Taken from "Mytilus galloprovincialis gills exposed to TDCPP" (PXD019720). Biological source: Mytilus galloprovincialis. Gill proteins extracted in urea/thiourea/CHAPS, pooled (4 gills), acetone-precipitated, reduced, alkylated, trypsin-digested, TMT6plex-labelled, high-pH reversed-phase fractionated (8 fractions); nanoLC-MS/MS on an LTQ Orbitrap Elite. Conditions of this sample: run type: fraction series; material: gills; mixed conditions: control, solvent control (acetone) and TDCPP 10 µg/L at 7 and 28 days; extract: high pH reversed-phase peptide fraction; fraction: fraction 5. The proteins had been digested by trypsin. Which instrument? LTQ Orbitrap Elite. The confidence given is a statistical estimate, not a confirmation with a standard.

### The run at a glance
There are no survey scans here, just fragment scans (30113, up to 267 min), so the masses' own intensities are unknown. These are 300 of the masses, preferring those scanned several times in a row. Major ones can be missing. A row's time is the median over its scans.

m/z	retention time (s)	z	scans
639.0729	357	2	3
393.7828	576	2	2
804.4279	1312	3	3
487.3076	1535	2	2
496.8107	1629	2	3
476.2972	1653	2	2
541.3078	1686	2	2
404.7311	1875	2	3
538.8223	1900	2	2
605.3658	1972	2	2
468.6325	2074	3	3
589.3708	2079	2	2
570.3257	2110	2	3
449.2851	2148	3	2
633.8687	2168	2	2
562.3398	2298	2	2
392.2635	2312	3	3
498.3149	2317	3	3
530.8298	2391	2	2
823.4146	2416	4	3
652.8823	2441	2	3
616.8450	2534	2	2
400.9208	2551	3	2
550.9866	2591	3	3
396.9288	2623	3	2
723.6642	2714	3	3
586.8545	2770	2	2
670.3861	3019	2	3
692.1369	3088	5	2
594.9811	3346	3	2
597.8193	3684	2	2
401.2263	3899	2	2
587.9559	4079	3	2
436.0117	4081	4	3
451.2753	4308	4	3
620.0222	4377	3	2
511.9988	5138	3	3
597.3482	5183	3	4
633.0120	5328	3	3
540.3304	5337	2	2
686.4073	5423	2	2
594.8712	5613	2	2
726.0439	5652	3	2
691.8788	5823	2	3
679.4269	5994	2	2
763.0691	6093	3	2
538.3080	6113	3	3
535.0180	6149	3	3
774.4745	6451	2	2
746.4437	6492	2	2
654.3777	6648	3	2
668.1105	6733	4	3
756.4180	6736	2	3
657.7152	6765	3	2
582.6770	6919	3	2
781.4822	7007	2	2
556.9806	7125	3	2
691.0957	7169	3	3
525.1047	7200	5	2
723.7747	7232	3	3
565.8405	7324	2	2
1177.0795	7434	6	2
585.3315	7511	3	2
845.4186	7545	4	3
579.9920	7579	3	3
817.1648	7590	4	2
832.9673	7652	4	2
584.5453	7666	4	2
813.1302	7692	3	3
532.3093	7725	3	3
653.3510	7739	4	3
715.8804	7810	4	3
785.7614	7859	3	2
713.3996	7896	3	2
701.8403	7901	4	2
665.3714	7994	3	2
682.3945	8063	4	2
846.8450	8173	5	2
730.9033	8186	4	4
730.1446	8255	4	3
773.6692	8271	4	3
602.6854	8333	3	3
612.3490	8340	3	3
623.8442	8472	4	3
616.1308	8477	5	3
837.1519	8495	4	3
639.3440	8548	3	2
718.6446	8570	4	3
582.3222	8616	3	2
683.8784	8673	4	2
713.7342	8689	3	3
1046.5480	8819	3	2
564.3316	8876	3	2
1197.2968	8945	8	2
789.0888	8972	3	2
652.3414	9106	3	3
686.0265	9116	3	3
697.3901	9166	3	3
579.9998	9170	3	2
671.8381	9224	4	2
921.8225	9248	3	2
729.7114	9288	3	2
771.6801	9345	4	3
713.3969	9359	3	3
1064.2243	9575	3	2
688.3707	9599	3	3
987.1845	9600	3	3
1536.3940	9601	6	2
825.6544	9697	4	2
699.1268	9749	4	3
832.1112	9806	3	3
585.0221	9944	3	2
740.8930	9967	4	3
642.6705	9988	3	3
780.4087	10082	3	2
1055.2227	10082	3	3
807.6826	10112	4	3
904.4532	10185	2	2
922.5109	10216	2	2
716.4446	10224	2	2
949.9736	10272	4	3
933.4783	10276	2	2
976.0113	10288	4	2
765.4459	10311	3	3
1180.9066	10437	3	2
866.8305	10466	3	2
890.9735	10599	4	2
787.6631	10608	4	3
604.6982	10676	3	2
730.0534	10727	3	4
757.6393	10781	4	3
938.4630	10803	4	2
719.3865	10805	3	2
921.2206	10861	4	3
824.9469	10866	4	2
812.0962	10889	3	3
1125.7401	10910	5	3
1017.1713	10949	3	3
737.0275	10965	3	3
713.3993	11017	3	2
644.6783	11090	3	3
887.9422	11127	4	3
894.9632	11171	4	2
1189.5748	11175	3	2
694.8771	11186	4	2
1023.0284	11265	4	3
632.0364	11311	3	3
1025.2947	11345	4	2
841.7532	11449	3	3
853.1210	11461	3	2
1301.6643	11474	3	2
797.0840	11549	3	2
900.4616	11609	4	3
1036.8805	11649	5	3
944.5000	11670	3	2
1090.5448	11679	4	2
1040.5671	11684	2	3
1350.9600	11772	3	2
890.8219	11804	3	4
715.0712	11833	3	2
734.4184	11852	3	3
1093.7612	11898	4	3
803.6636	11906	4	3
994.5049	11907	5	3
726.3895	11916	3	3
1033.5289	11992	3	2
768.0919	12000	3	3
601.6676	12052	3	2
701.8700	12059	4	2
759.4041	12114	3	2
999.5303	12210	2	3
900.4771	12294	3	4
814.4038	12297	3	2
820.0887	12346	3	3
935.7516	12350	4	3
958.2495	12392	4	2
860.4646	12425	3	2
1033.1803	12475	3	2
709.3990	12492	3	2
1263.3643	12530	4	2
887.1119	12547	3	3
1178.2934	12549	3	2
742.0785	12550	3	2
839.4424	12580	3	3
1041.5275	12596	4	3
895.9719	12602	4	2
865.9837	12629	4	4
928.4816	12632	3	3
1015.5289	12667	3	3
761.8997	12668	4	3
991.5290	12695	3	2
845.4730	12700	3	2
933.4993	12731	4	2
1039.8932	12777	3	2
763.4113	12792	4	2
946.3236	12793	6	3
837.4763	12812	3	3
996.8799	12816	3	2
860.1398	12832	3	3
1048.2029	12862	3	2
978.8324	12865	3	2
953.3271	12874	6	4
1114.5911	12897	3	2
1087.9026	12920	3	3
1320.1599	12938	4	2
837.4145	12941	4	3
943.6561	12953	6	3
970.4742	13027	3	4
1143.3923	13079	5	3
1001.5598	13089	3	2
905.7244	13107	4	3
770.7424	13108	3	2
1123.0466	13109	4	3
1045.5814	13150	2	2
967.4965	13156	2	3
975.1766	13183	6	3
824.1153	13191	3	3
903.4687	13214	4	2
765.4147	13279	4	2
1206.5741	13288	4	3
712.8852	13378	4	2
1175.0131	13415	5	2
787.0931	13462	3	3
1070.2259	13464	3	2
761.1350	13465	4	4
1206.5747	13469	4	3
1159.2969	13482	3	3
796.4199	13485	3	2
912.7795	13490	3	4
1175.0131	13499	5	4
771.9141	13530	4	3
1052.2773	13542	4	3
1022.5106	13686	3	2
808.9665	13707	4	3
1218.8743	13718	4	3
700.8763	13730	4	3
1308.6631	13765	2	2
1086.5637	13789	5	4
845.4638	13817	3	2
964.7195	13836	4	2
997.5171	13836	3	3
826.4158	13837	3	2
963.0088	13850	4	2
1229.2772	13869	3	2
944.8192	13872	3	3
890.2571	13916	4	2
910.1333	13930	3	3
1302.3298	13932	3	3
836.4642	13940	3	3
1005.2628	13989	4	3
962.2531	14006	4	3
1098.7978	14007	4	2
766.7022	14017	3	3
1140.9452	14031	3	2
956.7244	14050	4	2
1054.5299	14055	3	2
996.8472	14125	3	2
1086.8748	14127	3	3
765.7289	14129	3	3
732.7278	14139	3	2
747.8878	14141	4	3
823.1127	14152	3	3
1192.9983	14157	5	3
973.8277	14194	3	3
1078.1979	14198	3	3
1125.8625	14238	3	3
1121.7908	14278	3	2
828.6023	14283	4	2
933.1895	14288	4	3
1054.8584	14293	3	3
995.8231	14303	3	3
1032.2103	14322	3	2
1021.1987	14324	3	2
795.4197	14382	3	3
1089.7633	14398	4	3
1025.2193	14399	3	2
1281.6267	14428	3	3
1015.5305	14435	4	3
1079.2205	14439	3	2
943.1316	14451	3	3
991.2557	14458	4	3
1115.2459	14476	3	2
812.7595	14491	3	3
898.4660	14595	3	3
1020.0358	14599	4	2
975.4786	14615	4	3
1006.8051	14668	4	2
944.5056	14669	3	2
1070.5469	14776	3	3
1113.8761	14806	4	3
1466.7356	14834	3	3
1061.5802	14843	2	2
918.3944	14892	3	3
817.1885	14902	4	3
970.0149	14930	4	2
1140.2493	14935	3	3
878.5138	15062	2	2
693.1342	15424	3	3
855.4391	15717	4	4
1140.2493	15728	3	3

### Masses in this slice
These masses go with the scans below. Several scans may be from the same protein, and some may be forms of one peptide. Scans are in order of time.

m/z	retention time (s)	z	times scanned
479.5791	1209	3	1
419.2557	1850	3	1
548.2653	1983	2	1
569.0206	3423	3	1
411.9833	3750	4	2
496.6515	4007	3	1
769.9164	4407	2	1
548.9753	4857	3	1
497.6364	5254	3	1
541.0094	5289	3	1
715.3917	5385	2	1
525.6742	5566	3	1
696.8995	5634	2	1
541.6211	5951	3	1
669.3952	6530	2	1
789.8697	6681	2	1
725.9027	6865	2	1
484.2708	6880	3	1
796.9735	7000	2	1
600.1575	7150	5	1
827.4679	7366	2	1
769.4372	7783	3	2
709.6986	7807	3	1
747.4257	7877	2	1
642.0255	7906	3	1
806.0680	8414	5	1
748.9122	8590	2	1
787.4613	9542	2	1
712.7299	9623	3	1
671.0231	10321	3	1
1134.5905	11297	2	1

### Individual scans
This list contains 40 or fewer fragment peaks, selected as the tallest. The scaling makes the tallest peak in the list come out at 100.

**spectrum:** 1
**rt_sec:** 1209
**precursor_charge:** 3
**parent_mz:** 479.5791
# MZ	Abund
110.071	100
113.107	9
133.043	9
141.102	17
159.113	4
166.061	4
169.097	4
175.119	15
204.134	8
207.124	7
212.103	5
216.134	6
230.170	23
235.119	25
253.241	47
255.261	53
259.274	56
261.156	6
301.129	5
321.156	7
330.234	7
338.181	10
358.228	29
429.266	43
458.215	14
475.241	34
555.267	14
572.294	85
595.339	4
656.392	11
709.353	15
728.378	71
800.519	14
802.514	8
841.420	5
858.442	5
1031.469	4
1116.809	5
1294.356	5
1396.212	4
Leading candidate: [+229.1629]-QAPSDHPHYR 99%
Assignments: 110.071 is imm H; 141.102 is int. AP-CO; 169.097 is int. AP; 175.119 is y1; 207.124 is int. HP-CO; 230.170 is cleaved tag; 235.119 is int. HP; 301.129 is int. HY; 321.156 is y2-NH3; 330.234 is a1; 338.181 is y2; 358.228 is b1; 429.266 is b2; 458.215 is y3-NH3; 475.241 is y3; 555.267 is y4-NH3; 572.294 is y4; 595.339 is b4-H2O; 709.353 is y5; 728.378 is b5

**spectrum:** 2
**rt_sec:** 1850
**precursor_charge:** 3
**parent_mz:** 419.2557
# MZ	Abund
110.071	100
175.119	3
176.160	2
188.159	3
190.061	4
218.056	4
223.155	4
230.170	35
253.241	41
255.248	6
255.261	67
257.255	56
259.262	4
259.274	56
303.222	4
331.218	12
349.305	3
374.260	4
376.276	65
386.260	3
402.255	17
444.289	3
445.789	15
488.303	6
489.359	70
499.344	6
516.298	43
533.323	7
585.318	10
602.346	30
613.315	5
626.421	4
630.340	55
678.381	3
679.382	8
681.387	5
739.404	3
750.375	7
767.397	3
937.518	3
Leading candidate: [+229.1629]-TANNHLK[+229.1629] 99%
Assignments: 110.071 is imm H; 230.170 is cleaved tag; 303.222 is a1; 331.218 is b1; 374.260 is a2; 376.276 is y1; 402.255 is b2; 488.303 is a3; 489.359 is y2; 516.298 is b3; 602.346 is a4; 613.315 is b4-NH3; 626.421 is y3; 630.340 is b4; 739.404 is a5; 750.375 is b5-NH3; 767.397 is b5

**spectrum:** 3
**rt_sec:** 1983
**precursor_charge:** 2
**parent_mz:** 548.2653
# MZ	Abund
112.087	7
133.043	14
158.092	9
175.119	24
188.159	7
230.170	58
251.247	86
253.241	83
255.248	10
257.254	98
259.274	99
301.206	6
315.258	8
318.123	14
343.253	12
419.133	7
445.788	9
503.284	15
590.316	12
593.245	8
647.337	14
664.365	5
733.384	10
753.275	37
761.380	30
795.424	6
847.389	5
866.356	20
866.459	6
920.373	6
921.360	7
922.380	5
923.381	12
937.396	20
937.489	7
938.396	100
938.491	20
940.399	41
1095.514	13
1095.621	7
Leading candidate: [+229.1629]-LC[+57.0215]SGNC[+57.0215]R 99%
Assignments: 112.087 is imm R-NH3; 133.043 is imm C(cam); 158.092 is y1-NH3; 175.119 is y1; 230.170 is cleaved tag; 315.258 is a1; 318.123 is y2-NH3; 343.253 is b1; 503.284 is b2; 590.316 is b3; 593.245 is y5; 647.337 is b4; 733.384 is a5; 753.275 is y6; 761.380 is b5; 1095.514 is prec

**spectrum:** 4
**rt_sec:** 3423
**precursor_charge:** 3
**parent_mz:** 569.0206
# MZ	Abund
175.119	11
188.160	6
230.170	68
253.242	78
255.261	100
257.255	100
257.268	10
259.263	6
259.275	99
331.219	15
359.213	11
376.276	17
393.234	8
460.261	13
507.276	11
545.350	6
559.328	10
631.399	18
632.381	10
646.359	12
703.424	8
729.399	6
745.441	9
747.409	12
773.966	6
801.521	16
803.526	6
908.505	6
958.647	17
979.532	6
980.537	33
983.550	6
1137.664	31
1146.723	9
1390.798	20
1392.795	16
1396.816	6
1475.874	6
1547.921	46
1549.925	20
Leading candidate: [+229.1629]-ETVSTPQK[+229.1629]K[+229.1629] 90%
Assignments: 230.170 is cleaved tag; 331.219 is a1; 359.213 is b1; 376.276 is y1; 460.261 is b2; 559.328 is b3; 646.359 is b4; 729.399 is b5-H2O; 747.409 is b5; 958.647 is y4; 1146.723 is y6

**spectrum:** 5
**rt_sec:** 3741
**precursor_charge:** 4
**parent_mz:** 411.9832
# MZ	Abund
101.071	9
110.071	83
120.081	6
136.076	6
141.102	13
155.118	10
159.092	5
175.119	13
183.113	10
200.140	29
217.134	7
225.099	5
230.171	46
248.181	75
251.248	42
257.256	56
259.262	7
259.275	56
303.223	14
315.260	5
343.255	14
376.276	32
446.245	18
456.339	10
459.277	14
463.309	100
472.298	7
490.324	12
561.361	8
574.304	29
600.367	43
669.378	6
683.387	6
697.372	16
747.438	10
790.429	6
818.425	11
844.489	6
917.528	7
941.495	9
Leading candidate: [+229.1629]-NIDTQPFHSK[+229.1629] 98%
Assignments: 101.071 is imm Q; 110.071 is imm H; 120.081 is imm F; 230.171 is cleaved tag; 376.276 is y1; 463.309 is y2; 600.367 is y3; 747.438 is y4; 844.489 is y5

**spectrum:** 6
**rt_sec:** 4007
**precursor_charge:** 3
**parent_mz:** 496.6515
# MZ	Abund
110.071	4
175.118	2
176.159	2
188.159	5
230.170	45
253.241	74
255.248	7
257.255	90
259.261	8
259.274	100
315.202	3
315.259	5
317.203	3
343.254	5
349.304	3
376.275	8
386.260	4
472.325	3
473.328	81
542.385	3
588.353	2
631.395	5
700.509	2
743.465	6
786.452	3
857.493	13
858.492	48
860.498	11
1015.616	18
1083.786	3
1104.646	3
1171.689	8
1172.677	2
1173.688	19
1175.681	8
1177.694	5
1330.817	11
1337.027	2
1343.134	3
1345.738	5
Leading candidate: [+229.1629]-LK[+229.1629]EADPK[+229.1629] 99%
Assignments: 230.170 is cleaved tag; 315.259 is a1; 343.254 is b1; 376.275 is y1; 473.328 is y2; 588.353 is y3; 700.509 is b2; 1015.616 is b5

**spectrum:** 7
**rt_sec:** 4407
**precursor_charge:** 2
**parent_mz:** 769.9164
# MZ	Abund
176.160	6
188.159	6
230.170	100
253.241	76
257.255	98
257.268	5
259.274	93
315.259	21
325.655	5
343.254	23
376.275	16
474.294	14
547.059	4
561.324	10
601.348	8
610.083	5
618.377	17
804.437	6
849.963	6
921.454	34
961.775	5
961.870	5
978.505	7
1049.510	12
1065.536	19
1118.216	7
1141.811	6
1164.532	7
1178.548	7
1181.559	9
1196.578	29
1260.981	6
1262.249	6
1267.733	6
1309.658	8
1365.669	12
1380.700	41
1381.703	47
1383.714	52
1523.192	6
Leading candidate: [+229.1629]-IMSSSADQNK[+229.1629] 99%
Assignments: 230.170 is cleaved tag; 315.259 is a1; 343.254 is b1; 376.275 is y1; 474.294 is b2; 561.324 is b3; 601.348 is y3-NH3; 618.377 is y3; 804.437 is y5; 921.454 is b7; 978.505 is y7; 1049.510 is b8; 1065.536 is y8; 1196.578 is y9

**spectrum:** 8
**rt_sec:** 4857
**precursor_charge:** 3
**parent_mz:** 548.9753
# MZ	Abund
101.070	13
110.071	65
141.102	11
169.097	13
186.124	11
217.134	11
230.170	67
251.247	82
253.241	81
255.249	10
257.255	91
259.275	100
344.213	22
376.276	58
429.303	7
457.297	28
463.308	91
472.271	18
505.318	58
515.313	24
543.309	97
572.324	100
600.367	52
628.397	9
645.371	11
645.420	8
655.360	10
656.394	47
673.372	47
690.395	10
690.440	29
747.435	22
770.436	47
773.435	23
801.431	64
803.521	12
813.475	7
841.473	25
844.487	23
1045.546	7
The same neutral mass as scan 5, in a different charge state, but 19 min later. The peaks in common include scan 5's y1, y2, y3, y4 and y5.
Leading candidate: [+229.1629]-NIDTQPFHSK[+229.1629] 99%
Assignments: 101.070 is imm Q; 110.071 is imm H; 230.170 is cleaved tag; 344.213 is b1; 376.276 is y1; 429.303 is a2; 457.297 is b2; 463.308 is y2; 572.324 is b3; 600.367 is y3; 655.360 is b4-H2O; 673.372 is b4; 747.435 is y4; 773.435 is a5; 801.431 is b5; 844.487 is y5; 1045.546 is b7

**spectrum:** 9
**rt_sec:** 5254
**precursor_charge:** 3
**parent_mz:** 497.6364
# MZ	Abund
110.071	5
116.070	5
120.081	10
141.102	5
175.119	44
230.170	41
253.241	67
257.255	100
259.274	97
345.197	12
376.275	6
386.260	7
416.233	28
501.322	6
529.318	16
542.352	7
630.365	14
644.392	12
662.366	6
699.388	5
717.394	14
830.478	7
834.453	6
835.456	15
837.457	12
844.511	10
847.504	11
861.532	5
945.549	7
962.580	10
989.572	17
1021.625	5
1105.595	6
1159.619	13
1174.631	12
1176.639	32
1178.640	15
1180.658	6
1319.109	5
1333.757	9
Leading candidate: [+229.1629]-DALTSLK[+229.1629]ER 99%
Assignments: 175.119 is y1; 230.170 is cleaved tag; 345.197 is b1; 416.233 is b2; 501.322 is a3; 529.318 is b3; 630.365 is b4; 644.392 is y3-NH3; 699.388 is b5-H2O; 717.394 is b5; 830.478 is b6; 844.511 is y5-NH3; 861.532 is y5; 945.549 is y6-NH3; 962.580 is y6

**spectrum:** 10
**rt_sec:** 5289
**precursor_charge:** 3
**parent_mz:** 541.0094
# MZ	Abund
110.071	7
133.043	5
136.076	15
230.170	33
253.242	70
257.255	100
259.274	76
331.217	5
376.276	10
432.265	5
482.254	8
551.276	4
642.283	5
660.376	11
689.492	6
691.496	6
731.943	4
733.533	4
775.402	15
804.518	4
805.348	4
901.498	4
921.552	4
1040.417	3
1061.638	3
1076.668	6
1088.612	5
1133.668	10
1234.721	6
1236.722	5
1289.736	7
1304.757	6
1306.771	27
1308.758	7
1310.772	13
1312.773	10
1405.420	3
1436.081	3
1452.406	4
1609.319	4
Leading candidate: [+229.1629]-TTIDDIK[+229.1629]K[+229.1629] 90%
Assignments: 230.170 is cleaved tag; 331.217 is b1; 376.276 is y1; 432.265 is b2; 660.376 is b4; 733.533 is y2; 775.402 is b5; 1076.668 is y5

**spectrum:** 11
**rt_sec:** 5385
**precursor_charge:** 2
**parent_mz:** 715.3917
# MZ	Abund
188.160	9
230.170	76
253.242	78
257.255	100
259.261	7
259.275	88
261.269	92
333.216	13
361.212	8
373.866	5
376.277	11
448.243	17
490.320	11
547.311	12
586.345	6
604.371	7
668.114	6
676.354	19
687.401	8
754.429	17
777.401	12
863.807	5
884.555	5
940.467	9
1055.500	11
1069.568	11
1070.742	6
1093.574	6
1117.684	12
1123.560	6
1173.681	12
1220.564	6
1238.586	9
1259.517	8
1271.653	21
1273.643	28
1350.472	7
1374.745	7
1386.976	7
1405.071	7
Leading candidate: [+229.1629]-MSVETYNK[+229.1629] 99%
Assignments: 230.170 is cleaved tag; 333.216 is a1; 361.212 is b1; 376.277 is y1; 448.243 is b2; 490.320 is y2; 547.311 is b3; 676.354 is b4; 754.429 is y4; 777.401 is b5; 940.467 is b6; 1069.568 is y7

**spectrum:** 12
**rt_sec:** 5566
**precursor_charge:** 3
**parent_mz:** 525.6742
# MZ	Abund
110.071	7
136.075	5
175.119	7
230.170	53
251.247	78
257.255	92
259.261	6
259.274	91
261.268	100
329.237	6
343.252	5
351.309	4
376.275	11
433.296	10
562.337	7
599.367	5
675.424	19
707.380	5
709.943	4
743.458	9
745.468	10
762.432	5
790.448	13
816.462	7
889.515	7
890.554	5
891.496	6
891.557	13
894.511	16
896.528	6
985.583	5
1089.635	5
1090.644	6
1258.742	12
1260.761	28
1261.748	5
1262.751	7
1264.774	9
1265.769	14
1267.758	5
Leading candidate: [+229.1629]-VK[+229.1629]VDIEGK[+229.1629] 90%
Assignments: 230.170 is cleaved tag; 329.237 is b1; 376.275 is y1; 433.296 is y2; 562.337 is y3; 675.424 is y4; 790.448 is y5; 889.515 is y6

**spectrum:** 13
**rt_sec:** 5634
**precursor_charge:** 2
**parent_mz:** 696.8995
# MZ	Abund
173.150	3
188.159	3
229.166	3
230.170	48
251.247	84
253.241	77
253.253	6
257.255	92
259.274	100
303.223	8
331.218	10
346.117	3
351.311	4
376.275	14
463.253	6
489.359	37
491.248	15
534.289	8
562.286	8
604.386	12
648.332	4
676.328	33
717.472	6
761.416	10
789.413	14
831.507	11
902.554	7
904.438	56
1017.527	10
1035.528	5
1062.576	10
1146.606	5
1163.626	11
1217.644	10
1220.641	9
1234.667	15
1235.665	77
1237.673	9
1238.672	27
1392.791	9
Leading candidate: [+229.1629]-TC[+57.0215]ANIDLK[+229.1629] 99%
Assignments: 230.170 is cleaved tag; 303.223 is a1; 331.218 is b1; 346.117 is int. C[+57.0215]AN; 376.275 is y1; 463.253 is a2; 489.359 is y2; 491.248 is b2; 534.289 is a3; 562.286 is b3; 604.386 is y3; 648.332 is a4; 676.328 is b4; 717.472 is y4; 761.416 is a5; 789.413 is b5; 831.507 is y5; 902.554 is y6; 904.438 is b6; 1017.527 is b7; 1062.576 is y7; 1392.791 is prec

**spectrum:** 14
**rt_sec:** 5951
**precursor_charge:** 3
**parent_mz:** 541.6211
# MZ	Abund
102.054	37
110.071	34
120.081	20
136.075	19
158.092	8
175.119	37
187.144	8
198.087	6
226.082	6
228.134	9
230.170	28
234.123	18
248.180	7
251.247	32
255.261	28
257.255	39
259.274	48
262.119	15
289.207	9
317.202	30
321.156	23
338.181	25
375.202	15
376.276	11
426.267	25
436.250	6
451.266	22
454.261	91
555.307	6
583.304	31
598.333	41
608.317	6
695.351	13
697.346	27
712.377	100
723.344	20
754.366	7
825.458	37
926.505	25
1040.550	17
Leading candidate: [+229.1629]-SHENTLNFLYR 99%
Assignments: 102.054 is imm E; 110.071 is imm H; 120.081 is imm F; 136.075 is imm Y; 158.092 is y1-NH3; 175.119 is y1; 228.134 is int. LN; 230.170 is cleaved tag; 234.123 is int. NF-CO; 262.119 is int. NF; 289.207 is a1; 317.202 is b1; 321.156 is y2-NH3; 338.181 is y2; 375.202 is int. LNF; 426.267 is a2; 436.250 is b2-H2O; 451.266 is y3; 454.261 is b2; 555.307 is a3; 583.304 is b3; 598.333 is y4; 695.351 is y5-NH3; 697.346 is b4; 712.377 is y5; 825.458 is y6; 926.505 is y7; 1040.550 is y8

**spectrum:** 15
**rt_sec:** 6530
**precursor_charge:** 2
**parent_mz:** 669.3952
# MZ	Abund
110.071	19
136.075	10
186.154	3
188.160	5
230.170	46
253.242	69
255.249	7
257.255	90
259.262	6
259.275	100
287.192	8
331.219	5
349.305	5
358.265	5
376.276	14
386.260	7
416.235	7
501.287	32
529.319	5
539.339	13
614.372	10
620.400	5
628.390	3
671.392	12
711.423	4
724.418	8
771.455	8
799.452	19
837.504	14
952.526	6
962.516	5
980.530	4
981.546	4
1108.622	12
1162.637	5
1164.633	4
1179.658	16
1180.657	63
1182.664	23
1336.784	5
Leading candidate: [+229.1629]-GVDLGQYK[+229.1629] 99%
Assignments: 136.075 is imm Y; 230.170 is cleaved tag; 287.192 is b1; 358.265 is a2; 376.276 is y1; 386.260 is b2; 501.287 is b3; 539.339 is y2; 614.372 is b4; 671.392 is b5; 724.418 is y4; 771.455 is a6; 799.452 is b6; 837.504 is y5; 952.526 is y6; 962.516 is b7

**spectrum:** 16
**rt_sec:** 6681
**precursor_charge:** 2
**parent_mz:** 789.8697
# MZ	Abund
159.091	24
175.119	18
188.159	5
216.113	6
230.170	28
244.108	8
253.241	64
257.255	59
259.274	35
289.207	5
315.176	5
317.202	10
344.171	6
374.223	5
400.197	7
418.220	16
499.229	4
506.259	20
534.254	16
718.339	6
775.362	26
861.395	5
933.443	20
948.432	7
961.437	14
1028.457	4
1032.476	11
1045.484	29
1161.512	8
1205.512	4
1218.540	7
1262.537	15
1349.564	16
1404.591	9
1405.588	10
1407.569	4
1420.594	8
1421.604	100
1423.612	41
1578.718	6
Leading candidate: [+229.1629]-SGC[+57.0215]PSGWAEGWR 75%
Assignments: 159.091 is imm W; 175.119 is y1; 230.170 is cleaved tag; 289.207 is a1; 317.202 is b1; 344.171 is y2-NH3; 374.223 is b2; 418.220 is y3; 499.229 is int. PSGWA; 506.259 is a3; 534.254 is b3; 718.339 is b5; 775.362 is b6; 861.395 is y7; 933.443 is a7; 948.432 is y8; 961.437 is b7; 1028.457 is y9-NH3; 1032.476 is b8; 1045.484 is y9; 1161.512 is b9; 1205.512 is y10; 1218.540 is b10; 1262.537 is y11

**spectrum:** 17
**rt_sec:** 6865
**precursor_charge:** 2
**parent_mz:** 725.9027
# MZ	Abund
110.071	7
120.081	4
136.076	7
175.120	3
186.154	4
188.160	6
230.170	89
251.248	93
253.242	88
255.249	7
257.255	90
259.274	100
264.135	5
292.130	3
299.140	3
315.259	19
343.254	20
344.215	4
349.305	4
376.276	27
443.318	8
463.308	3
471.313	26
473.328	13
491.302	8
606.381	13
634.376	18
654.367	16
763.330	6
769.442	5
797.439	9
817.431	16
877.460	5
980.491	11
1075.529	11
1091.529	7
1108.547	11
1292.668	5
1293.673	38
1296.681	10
Leading candidate: [+229.1629]-IQYYYDK[+229.1629] 99%
Assignments: 136.076 is imm Y; 230.170 is cleaved tag; 315.259 is a1; 343.254 is b1; 376.276 is y1; 443.318 is a2; 471.313 is b2; 491.302 is y2; 606.381 is a3; 634.376 is b3; 654.367 is y3; 769.442 is a4; 797.439 is b4; 817.431 is y4; 980.491 is y5; 1075.529 is b6; 1091.529 is y6-NH3; 1108.547 is y6

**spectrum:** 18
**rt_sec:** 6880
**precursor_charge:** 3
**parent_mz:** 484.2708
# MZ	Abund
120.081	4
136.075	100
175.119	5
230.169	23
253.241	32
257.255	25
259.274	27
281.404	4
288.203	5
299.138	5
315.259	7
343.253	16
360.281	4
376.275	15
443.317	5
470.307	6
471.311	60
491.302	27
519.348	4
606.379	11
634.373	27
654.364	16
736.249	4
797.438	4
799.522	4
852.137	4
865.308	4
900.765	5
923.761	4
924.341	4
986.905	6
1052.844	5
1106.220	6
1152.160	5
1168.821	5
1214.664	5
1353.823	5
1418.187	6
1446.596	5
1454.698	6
Same neutral mass as scan 17, at another charge and at about the same time. Recurring here: scan 17's b1, b2, b3, b4, y1, y2 and y3.
Leading candidate: [+229.1629]-IQYYYDK[+229.1629] 99%
Assignments: 136.075 is imm Y; 230.169 is cleaved tag; 315.259 is a1; 343.253 is b1; 376.275 is y1; 443.317 is a2; 471.311 is b2; 491.302 is y2; 606.379 is a3; 634.373 is b3; 654.364 is y3; 797.438 is b4

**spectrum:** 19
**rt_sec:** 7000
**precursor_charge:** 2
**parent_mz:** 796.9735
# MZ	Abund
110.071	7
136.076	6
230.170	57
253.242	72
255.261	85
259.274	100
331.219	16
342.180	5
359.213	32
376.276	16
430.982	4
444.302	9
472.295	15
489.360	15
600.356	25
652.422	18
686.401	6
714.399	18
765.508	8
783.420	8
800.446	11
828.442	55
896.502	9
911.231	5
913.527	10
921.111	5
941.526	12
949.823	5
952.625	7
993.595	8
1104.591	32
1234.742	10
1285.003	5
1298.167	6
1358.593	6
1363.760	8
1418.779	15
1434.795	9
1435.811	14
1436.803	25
Leading candidate: [+229.1629]-ELQNNIYIK[+229.1629] 99%
Assignments: 136.076 is imm Y; 230.170 is cleaved tag; 331.219 is a1; 342.180 is int. NNI; 359.213 is b1; 376.276 is y1; 444.302 is a2; 472.295 is b2; 489.360 is y2; 600.356 is b3; 652.422 is y3; 686.401 is a4; 714.399 is b4; 765.508 is y4; 800.446 is a5; 828.442 is b5; 913.527 is a6; 941.526 is b6; 993.595 is y6; 1104.591 is b7; 1234.742 is y8

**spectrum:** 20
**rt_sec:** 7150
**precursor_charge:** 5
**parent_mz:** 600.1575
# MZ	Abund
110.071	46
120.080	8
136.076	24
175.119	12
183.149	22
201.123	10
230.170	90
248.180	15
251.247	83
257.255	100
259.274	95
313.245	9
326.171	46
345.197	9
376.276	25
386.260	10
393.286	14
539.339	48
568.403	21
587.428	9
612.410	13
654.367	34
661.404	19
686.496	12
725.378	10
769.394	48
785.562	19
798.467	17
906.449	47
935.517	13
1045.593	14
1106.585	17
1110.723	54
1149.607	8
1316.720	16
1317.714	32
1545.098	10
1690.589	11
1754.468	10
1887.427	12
Leading candidate: [+229.1629]-K[+229.1629]VVPIDIANDPIK[+229.1629]HDDYK[+229.1629] 99%
Assignments: 110.071 is imm H; 136.076 is imm Y; 230.170 is cleaved tag; 326.171 is int. PID; 376.276 is y1; 393.286 is b3++; 539.339 is y2; 568.403 is int. PIK[+229.1629]; 587.428 is b1; 612.410 is b7++; 654.367 is y3; 686.496 is b2; 725.378 is int. K[+229.1629]HDD; 769.394 is y4; 785.562 is b3; 906.449 is y5; 935.517 is y12-NH3++; 1110.723 is b6

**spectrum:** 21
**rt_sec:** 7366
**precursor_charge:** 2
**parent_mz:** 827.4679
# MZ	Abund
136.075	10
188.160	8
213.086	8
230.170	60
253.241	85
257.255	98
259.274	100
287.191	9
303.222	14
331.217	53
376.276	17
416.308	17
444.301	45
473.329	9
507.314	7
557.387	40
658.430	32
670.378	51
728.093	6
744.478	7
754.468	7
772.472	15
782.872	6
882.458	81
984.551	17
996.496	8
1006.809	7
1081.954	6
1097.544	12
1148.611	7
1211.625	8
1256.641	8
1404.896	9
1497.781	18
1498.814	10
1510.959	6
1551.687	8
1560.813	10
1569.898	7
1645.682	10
Leading candidate: [+229.1629]-TIITNPDYMK[+229.1629] 99%
Assignments: 136.075 is imm Y; 213.086 is int. PD; 230.170 is cleaved tag; 303.222 is a1; 331.217 is b1; 376.276 is y1; 416.308 is a2; 444.301 is b2; 507.314 is y2; 557.387 is b3; 658.430 is b4; 670.378 is y3; 744.478 is a5; 754.468 is b5-H2O; 772.472 is b5; 882.458 is y5; 984.551 is b7; 996.496 is y6; 1097.544 is y7

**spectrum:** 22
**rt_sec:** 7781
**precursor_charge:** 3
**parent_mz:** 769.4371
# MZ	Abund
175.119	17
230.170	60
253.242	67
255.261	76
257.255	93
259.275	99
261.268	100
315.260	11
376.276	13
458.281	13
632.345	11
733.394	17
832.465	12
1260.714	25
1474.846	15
Leading candidate: [+229.1629]-IDSSTVTLSVEDK[+229.1629]NALR 90%
Assignments: 175.119 is y1; 230.170 is cleaved tag; 315.260 is a1; 458.281 is b2; 632.345 is b4; 733.394 is b5; 832.465 is b6; 1260.714 is y9; 1474.846 is y11

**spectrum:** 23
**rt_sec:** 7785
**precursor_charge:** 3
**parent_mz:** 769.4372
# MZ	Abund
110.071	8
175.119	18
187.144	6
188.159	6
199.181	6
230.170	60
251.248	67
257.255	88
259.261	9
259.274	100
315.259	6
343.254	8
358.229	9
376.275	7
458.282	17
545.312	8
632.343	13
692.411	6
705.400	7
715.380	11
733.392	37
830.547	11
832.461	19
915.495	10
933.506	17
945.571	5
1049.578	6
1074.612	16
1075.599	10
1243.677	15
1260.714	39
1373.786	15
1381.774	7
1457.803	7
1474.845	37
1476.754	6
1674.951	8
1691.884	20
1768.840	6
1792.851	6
Same precursor as scan 22 and at about the same time. Shared peaks include that scan's b2, b4, b5, b6, y1, y9 and y11.
Leading candidate: [+229.1629]-IDSSTVTLSVEDK[+229.1629]NALR 99%
Assignments: 175.119 is y1; 230.170 is cleaved tag; 315.259 is a1; 343.254 is b1; 458.282 is b2; 545.312 is b3; 632.343 is b4; 705.400 is a5; 715.380 is b5-H2O; 733.392 is b5; 830.547 is y5; 832.461 is b6; 915.495 is b7-H2O; 933.506 is b7; 945.571 is y6; 1074.612 is y7; 1243.677 is y9-NH3; 1260.714 is y9; 1373.786 is y10; 1457.803 is y11-NH3; 1474.845 is y11; 1476.754 is b12; 1674.951 is y13

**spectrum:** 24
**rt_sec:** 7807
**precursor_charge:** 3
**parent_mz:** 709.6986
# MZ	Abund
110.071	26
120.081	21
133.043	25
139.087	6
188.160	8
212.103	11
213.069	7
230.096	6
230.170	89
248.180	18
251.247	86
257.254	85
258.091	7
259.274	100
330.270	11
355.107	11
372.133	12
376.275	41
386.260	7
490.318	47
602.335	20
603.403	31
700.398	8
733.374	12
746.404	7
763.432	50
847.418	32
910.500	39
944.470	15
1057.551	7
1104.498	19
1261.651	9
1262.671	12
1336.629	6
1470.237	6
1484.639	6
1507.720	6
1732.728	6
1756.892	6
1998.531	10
Leading candidate: C[+57.0215]PNMK[+229.1629]EDIFC[+57.0215]LNK[+229.1629] 99%
Assignments: 120.081 is imm F; 133.043 is a1; 230.096 is a2; 230.170 is cleaved tag; 258.091 is b2; 355.107 is b3-NH3; 372.133 is b3; 376.275 is y1; 490.318 is y2; 602.335 is int. K[+229.1629]ED; 603.403 is y3; 700.398 is int. PNMK[+229.1629]; 733.374 is int. MK[+229.1629]ED; 746.404 is y4-NH3; 763.432 is y4; 910.500 is y5; 944.470 is int. PNMK[+229.1629]ED; 1104.498 is b7

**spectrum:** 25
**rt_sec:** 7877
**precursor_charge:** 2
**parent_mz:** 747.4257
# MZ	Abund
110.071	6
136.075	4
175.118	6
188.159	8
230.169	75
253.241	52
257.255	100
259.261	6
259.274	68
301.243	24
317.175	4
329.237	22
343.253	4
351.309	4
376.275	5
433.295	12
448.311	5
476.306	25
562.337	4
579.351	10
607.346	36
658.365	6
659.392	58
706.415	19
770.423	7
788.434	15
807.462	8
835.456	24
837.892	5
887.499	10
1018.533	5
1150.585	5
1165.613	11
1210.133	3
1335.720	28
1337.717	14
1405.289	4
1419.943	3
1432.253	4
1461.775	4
Leading candidate: [+229.1629]-VFMVEPEGK[+229.1629] 99%
Assignments: 230.169 is cleaved tag; 301.243 is a1; 329.237 is b1; 376.275 is y1; 433.295 is y2; 448.311 is a2; 476.306 is b2; 562.337 is y3; 579.351 is a3; 607.346 is b3; 659.392 is y4; 706.415 is b4; 770.423 is y5-H2O; 788.434 is y5; 807.462 is a5; 835.456 is b5; 887.499 is y6; 1018.533 is y7; 1165.613 is y8

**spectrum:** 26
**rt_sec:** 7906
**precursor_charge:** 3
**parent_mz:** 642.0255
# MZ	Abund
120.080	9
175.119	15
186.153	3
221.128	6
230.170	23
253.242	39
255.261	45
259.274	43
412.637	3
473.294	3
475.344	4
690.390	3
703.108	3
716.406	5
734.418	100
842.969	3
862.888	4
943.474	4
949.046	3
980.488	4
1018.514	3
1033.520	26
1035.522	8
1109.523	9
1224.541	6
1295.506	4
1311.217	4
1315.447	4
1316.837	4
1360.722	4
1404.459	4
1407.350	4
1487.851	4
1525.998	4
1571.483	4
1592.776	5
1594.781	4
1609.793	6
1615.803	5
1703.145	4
Leading candidate: [+229.1629]-IK[+229.1629]DEMDPTLTFR 90%
Assignments: 120.080 is imm F; 175.119 is y1; 230.170 is cleaved tag; 716.406 is y6-H2O; 734.418 is y6; 980.488 is y8; 1109.523 is y9; 1224.541 is y10

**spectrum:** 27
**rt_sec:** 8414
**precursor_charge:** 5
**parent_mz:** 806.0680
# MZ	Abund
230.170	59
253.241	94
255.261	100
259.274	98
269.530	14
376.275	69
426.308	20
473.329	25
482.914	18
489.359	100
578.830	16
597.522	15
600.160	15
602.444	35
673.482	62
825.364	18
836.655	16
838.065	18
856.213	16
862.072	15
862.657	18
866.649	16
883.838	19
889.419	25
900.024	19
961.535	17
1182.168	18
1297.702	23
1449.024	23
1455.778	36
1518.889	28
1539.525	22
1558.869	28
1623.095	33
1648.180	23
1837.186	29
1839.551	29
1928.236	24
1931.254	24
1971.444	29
Leading candidate: no confident match

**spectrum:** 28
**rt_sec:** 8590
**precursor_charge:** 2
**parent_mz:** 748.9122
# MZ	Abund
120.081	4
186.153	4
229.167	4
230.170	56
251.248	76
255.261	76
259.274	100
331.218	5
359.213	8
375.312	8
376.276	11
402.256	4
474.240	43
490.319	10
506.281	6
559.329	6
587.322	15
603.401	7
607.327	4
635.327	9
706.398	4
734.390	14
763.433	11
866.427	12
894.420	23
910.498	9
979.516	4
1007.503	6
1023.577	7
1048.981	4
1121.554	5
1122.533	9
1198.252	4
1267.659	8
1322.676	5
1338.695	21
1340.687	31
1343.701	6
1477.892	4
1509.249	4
Compared with scan 24, this peptide measures about 630.26 Da lighter. Shared peaks include scan 24's y1, y2, y3, y4 and y5. Moved by the same mass: scan 24's b7 to 474.240 (b2 here).
Leading candidate: [+229.1629]-EDIFC[+57.0215]LNK[+229.1629] 99%
Assignments: 120.081 is imm F; 230.170 is cleaved tag; 331.218 is a1; 359.213 is b1; 376.276 is y1; 474.240 is b2; 490.319 is y2; 559.329 is a3; 587.322 is b3; 603.401 is y3; 706.398 is a4; 734.390 is b4; 763.433 is y4; 866.427 is a5; 894.420 is b5; 910.498 is y5; 979.516 is a6; 1007.503 is b6; 1023.577 is y6; 1121.554 is b7

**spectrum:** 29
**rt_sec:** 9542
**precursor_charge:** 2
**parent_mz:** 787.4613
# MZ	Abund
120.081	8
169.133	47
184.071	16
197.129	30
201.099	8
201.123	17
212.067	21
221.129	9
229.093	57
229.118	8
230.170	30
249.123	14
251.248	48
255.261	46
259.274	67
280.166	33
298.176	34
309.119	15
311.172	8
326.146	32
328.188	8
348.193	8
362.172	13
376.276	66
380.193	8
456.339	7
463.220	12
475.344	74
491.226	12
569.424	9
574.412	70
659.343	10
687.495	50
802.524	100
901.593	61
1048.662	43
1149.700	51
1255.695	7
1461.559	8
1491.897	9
Leading candidate: NNPVTFVDIVVK[+229.1629] 99%
Assignments: 120.081 is imm F; 169.133 is int. PV-CO; 197.129 is int. PV; 201.099 is a2; 201.123 is int. VT; 212.067 is b2-NH3; 221.129 is int. TF-CO; 229.093 is b2; 229.118 is int. DI; 230.170 is cleaved tag; 249.123 is int. TF; 280.166 is int. PVT-H2O; 298.176 is int. PVT; 309.119 is b3-NH3; 311.172 is int. NPV; 326.146 is b3; 328.188 is int. VDI; 348.193 is int. VTF; 362.172 is int. FVD; 376.276 is y1; 463.220 is int. TFVD; 475.344 is y2; 574.412 is y3; 659.343 is int. PVTFVD; 687.495 is y4; 802.524 is y5; 901.593 is y6; 1048.662 is y7; 1149.700 is y8

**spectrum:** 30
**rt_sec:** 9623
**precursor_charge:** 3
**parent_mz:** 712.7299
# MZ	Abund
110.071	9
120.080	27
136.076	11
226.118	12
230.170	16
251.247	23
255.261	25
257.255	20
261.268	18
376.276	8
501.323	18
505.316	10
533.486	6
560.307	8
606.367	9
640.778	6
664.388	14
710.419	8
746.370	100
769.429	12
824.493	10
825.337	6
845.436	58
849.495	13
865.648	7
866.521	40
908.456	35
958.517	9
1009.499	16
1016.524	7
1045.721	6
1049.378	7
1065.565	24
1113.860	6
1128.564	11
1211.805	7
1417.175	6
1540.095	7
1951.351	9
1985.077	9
Leading candidate: [+229.1629]-GAAMADVILPGAAYTEK[+229.1629] 99%
Assignments: 136.076 is imm Y; 226.118 is int. PGA; 230.170 is cleaved tag; 376.276 is y1; 505.316 is y2; 560.307 is b4; 606.367 is y3; 746.370 is b6; 769.429 is y4; 845.436 is b7; 958.517 is b8; 1065.565 is y8
Probable co-eluting peptide: [+229.1629]-SALYEDTFIPEVIRPR (3+), giving 501.323 is b3; 664.388 is b4; 866.521 is y7; 908.456 is b6; 1009.499 is b7

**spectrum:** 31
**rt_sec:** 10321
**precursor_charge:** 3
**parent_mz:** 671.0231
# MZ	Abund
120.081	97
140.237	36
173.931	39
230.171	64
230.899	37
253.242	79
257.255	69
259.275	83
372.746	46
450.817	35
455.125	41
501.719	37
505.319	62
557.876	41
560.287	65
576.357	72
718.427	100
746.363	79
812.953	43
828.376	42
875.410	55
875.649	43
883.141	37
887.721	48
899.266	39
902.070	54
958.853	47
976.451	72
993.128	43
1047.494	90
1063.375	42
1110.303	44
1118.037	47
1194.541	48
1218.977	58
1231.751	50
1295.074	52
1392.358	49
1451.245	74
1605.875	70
Leading candidate: [+229.1629]-QSDWETAFVAAAEK[+229.1629] 99%
Assignments: 120.081 is imm F; 230.171 is cleaved tag; 505.319 is y2; 560.287 is b3; 576.357 is y3; 718.427 is y5; 746.363 is b4; 875.410 is b5; 976.451 is b6; 1047.494 is b7; 1194.541 is b8

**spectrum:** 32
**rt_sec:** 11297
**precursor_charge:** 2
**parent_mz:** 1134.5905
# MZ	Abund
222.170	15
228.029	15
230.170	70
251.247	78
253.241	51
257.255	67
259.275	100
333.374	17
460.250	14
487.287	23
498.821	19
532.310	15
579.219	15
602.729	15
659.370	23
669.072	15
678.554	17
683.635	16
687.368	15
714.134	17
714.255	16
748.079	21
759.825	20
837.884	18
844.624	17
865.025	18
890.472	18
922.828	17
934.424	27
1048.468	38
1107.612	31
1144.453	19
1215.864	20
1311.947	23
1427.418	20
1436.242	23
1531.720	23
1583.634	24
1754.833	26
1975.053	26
Leading candidate: [+229.1629]-WAEASC[+57.0215]NIINEDLFK[+229.1629] 90%
Assignments: 230.170 is cleaved tag; 487.287 is b2; 659.370 is y9-NH3++; 687.368 is b4; 934.424 is b6; 1048.468 is b7; 1107.612 is y7

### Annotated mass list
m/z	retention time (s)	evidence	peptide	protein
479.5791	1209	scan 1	[+229.1629]-QAPSDHPHYR	Histone H1/5 (A0A8B6ETA9)
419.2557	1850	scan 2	[+229.1629]-TANNHLK[+229.1629]	Histone H1/5 (A0A8B6ETA9)
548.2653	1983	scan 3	[+229.1629]-LC[+57.0215]SGNC[+57.0215]R	SCO-spondin (A0A8B6DPQ0)
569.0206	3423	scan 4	[+229.1629]-ETVSTPQK[+229.1629]K[+229.1629]	Histone H1/5 (A0A8B6ETA9)
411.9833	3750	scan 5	[+229.1629]-NIDTQPFHSK[+229.1629]	SCO-spondin (A0A8B6DPQ0)
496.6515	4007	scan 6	[+229.1629]-LK[+229.1629]EADPK[+229.1629]	Serine racemase (A0A8B6D8G7)
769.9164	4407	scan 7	[+229.1629]-IMSSSADQNK[+229.1629]	SCO-spondin (A0A8B6DPQ0)
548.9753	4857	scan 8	[+229.1629]-NIDTQPFHSK[+229.1629]	SCO-spondin (A0A8B6DPQ0)
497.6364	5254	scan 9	[+229.1629]-DALTSLK[+229.1629]ER	Histone H1/5 (A0A8B6ETA9)
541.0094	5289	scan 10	[+229.1629]-TTIDDIK[+229.1629]K[+229.1629]	Serine racemase (A0A8B6D8G7)
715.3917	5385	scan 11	[+229.1629]-MSVETYNK[+229.1629]	Calcium uniporter protein (A0A8B6EVC3)
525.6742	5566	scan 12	[+229.1629]-VK[+229.1629]VDIEGK[+229.1629]	Calcium uniporter protein (A0A8B6EVC3)
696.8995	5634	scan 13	[+229.1629]-TC[+57.0215]ANIDLK[+229.1629]	SCO-spondin (A0A8B6DPQ0)
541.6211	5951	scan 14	[+229.1629]-SHENTLNFLYR	EF-hand domain-containing protein (A0A8B6GZJ6)
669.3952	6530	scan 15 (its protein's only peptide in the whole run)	[+229.1629]-GVDLGQYK[+229.1629]	Glutathione peroxidase (A0A8B6CXK4) (rests on one peptide)
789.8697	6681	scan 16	[+229.1629]-SGC[+57.0215]PSGWAEGWR (uncertain)	-
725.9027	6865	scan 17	[+229.1629]-IQYYYDK[+229.1629]	SCO-spondin (A0A8B6DPQ0)
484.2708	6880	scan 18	[+229.1629]-IQYYYDK[+229.1629]	SCO-spondin (A0A8B6DPQ0)
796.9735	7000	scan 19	[+229.1629]-ELQNNIYIK[+229.1629]	26S proteasome non-ATPase regulatory subunit 8 (A0A8B6CYZ6)
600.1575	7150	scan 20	[+229.1629]-K[+229.1629]VVPIDIANDPIK[+229.1629]HDDYK[+229.1629]	Phosphatidylinositol transfer protein N-terminal domain-containing protein (A0A8B6HP84)
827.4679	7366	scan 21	[+229.1629]-TIITNPDYMK[+229.1629]	Phosphatidylinositol transfer protein N-terminal domain-containing protein (A0A8B6HP84)
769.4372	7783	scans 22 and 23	[+229.1629]-IDSSTVTLSVEDK[+229.1629]NALR	SCO-spondin (A0A8B6DPQ0)
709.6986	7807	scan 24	C[+57.0215]PNMK[+229.1629]EDIFC[+57.0215]LNK[+229.1629]	SCO-spondin (A0A8B6DPQ0)
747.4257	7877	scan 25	[+229.1629]-VFMVEPEGK[+229.1629]	Serine racemase (A0A8B6D8G7)
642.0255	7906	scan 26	[+229.1629]-IK[+229.1629]DEMDPTLTFR	Succinate dehydrogenase [ubiquinone] iron-sulfur subunit, mitochondrial (A0A8B6BH70)
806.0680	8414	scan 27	no label	-
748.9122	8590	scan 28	[+229.1629]-EDIFC[+57.0215]LNK[+229.1629]	SCO-spondin (A0A8B6DPQ0)
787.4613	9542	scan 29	NNPVTFVDIVVK[+229.1629]	SCO-spondin (A0A8B6DPQ0)
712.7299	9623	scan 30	[+229.1629]-GAAMADVILPGAAYTEK[+229.1629]	NADH-ubiquinone oxidoreductase 75 kDa subunit, mitochondrial (A0A8B6H6W6)
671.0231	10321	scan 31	[+229.1629]-QSDWETAFVAAAEK[+229.1629]	NADH-ubiquinone oxidoreductase 75 kDa subunit, mitochondrial (A0A8B6H6W6)
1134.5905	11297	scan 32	[+229.1629]-WAEASC[+57.0215]NIINEDLFK[+229.1629]	SCO-spondin (A0A8B6DPQ0)

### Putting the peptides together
- Scans 1, 2, 4 and 9: 4 peptides of Histone H1/5 (MGAL_10B007301, A0A8B6ETA9). These scans cover residues 48-57, 62-70, 94-100 and 139-147 of its 204 residues.
- Scans 3, 5, 7, 8, 13, 17, 18, 22, 23, 24, 28, 29 and 32: 10 peptides of SCO-spondin (MGAL_10B040589, A0A8B6DPQ0). These scans cover residues 84-93, 649-661, 695-704, 832-838, 905-911, 1011-1018, 1283-1297, 1970-1986 and 3695-3706 of its 4032 residues.
- Scans 6, 10 and 25: 3 peptides of Serine racemase (MGAL_10B036410, A0A8B6D8G7). These scans cover residues 5-12, 65-71 and 202-210 of its 331 residues.
- Scans 11 and 12: 2 peptides of Calcium uniporter protein (MGAL_10B070744, A0A8B6EVC3). These scans cover residues 203-210 and 295-302 of its 333 residues.
- Scans 20 and 21: 2 peptides of Phosphatidylinositol transfer protein N-terminal domain-containing protein (MGAL_10B017931, A0A8B6HP84). These scans cover residues 98-107 and 140-157 of its 270 residues.
- Scans 30 and 31: 2 peptides of NADH-ubiquinone oxidoreductase 75 kDa subunit, mitochondrial (MGAL_10B061494, A0A8B6H6W6). These scans cover residues 410-423 and 670-686 of its 816 residues.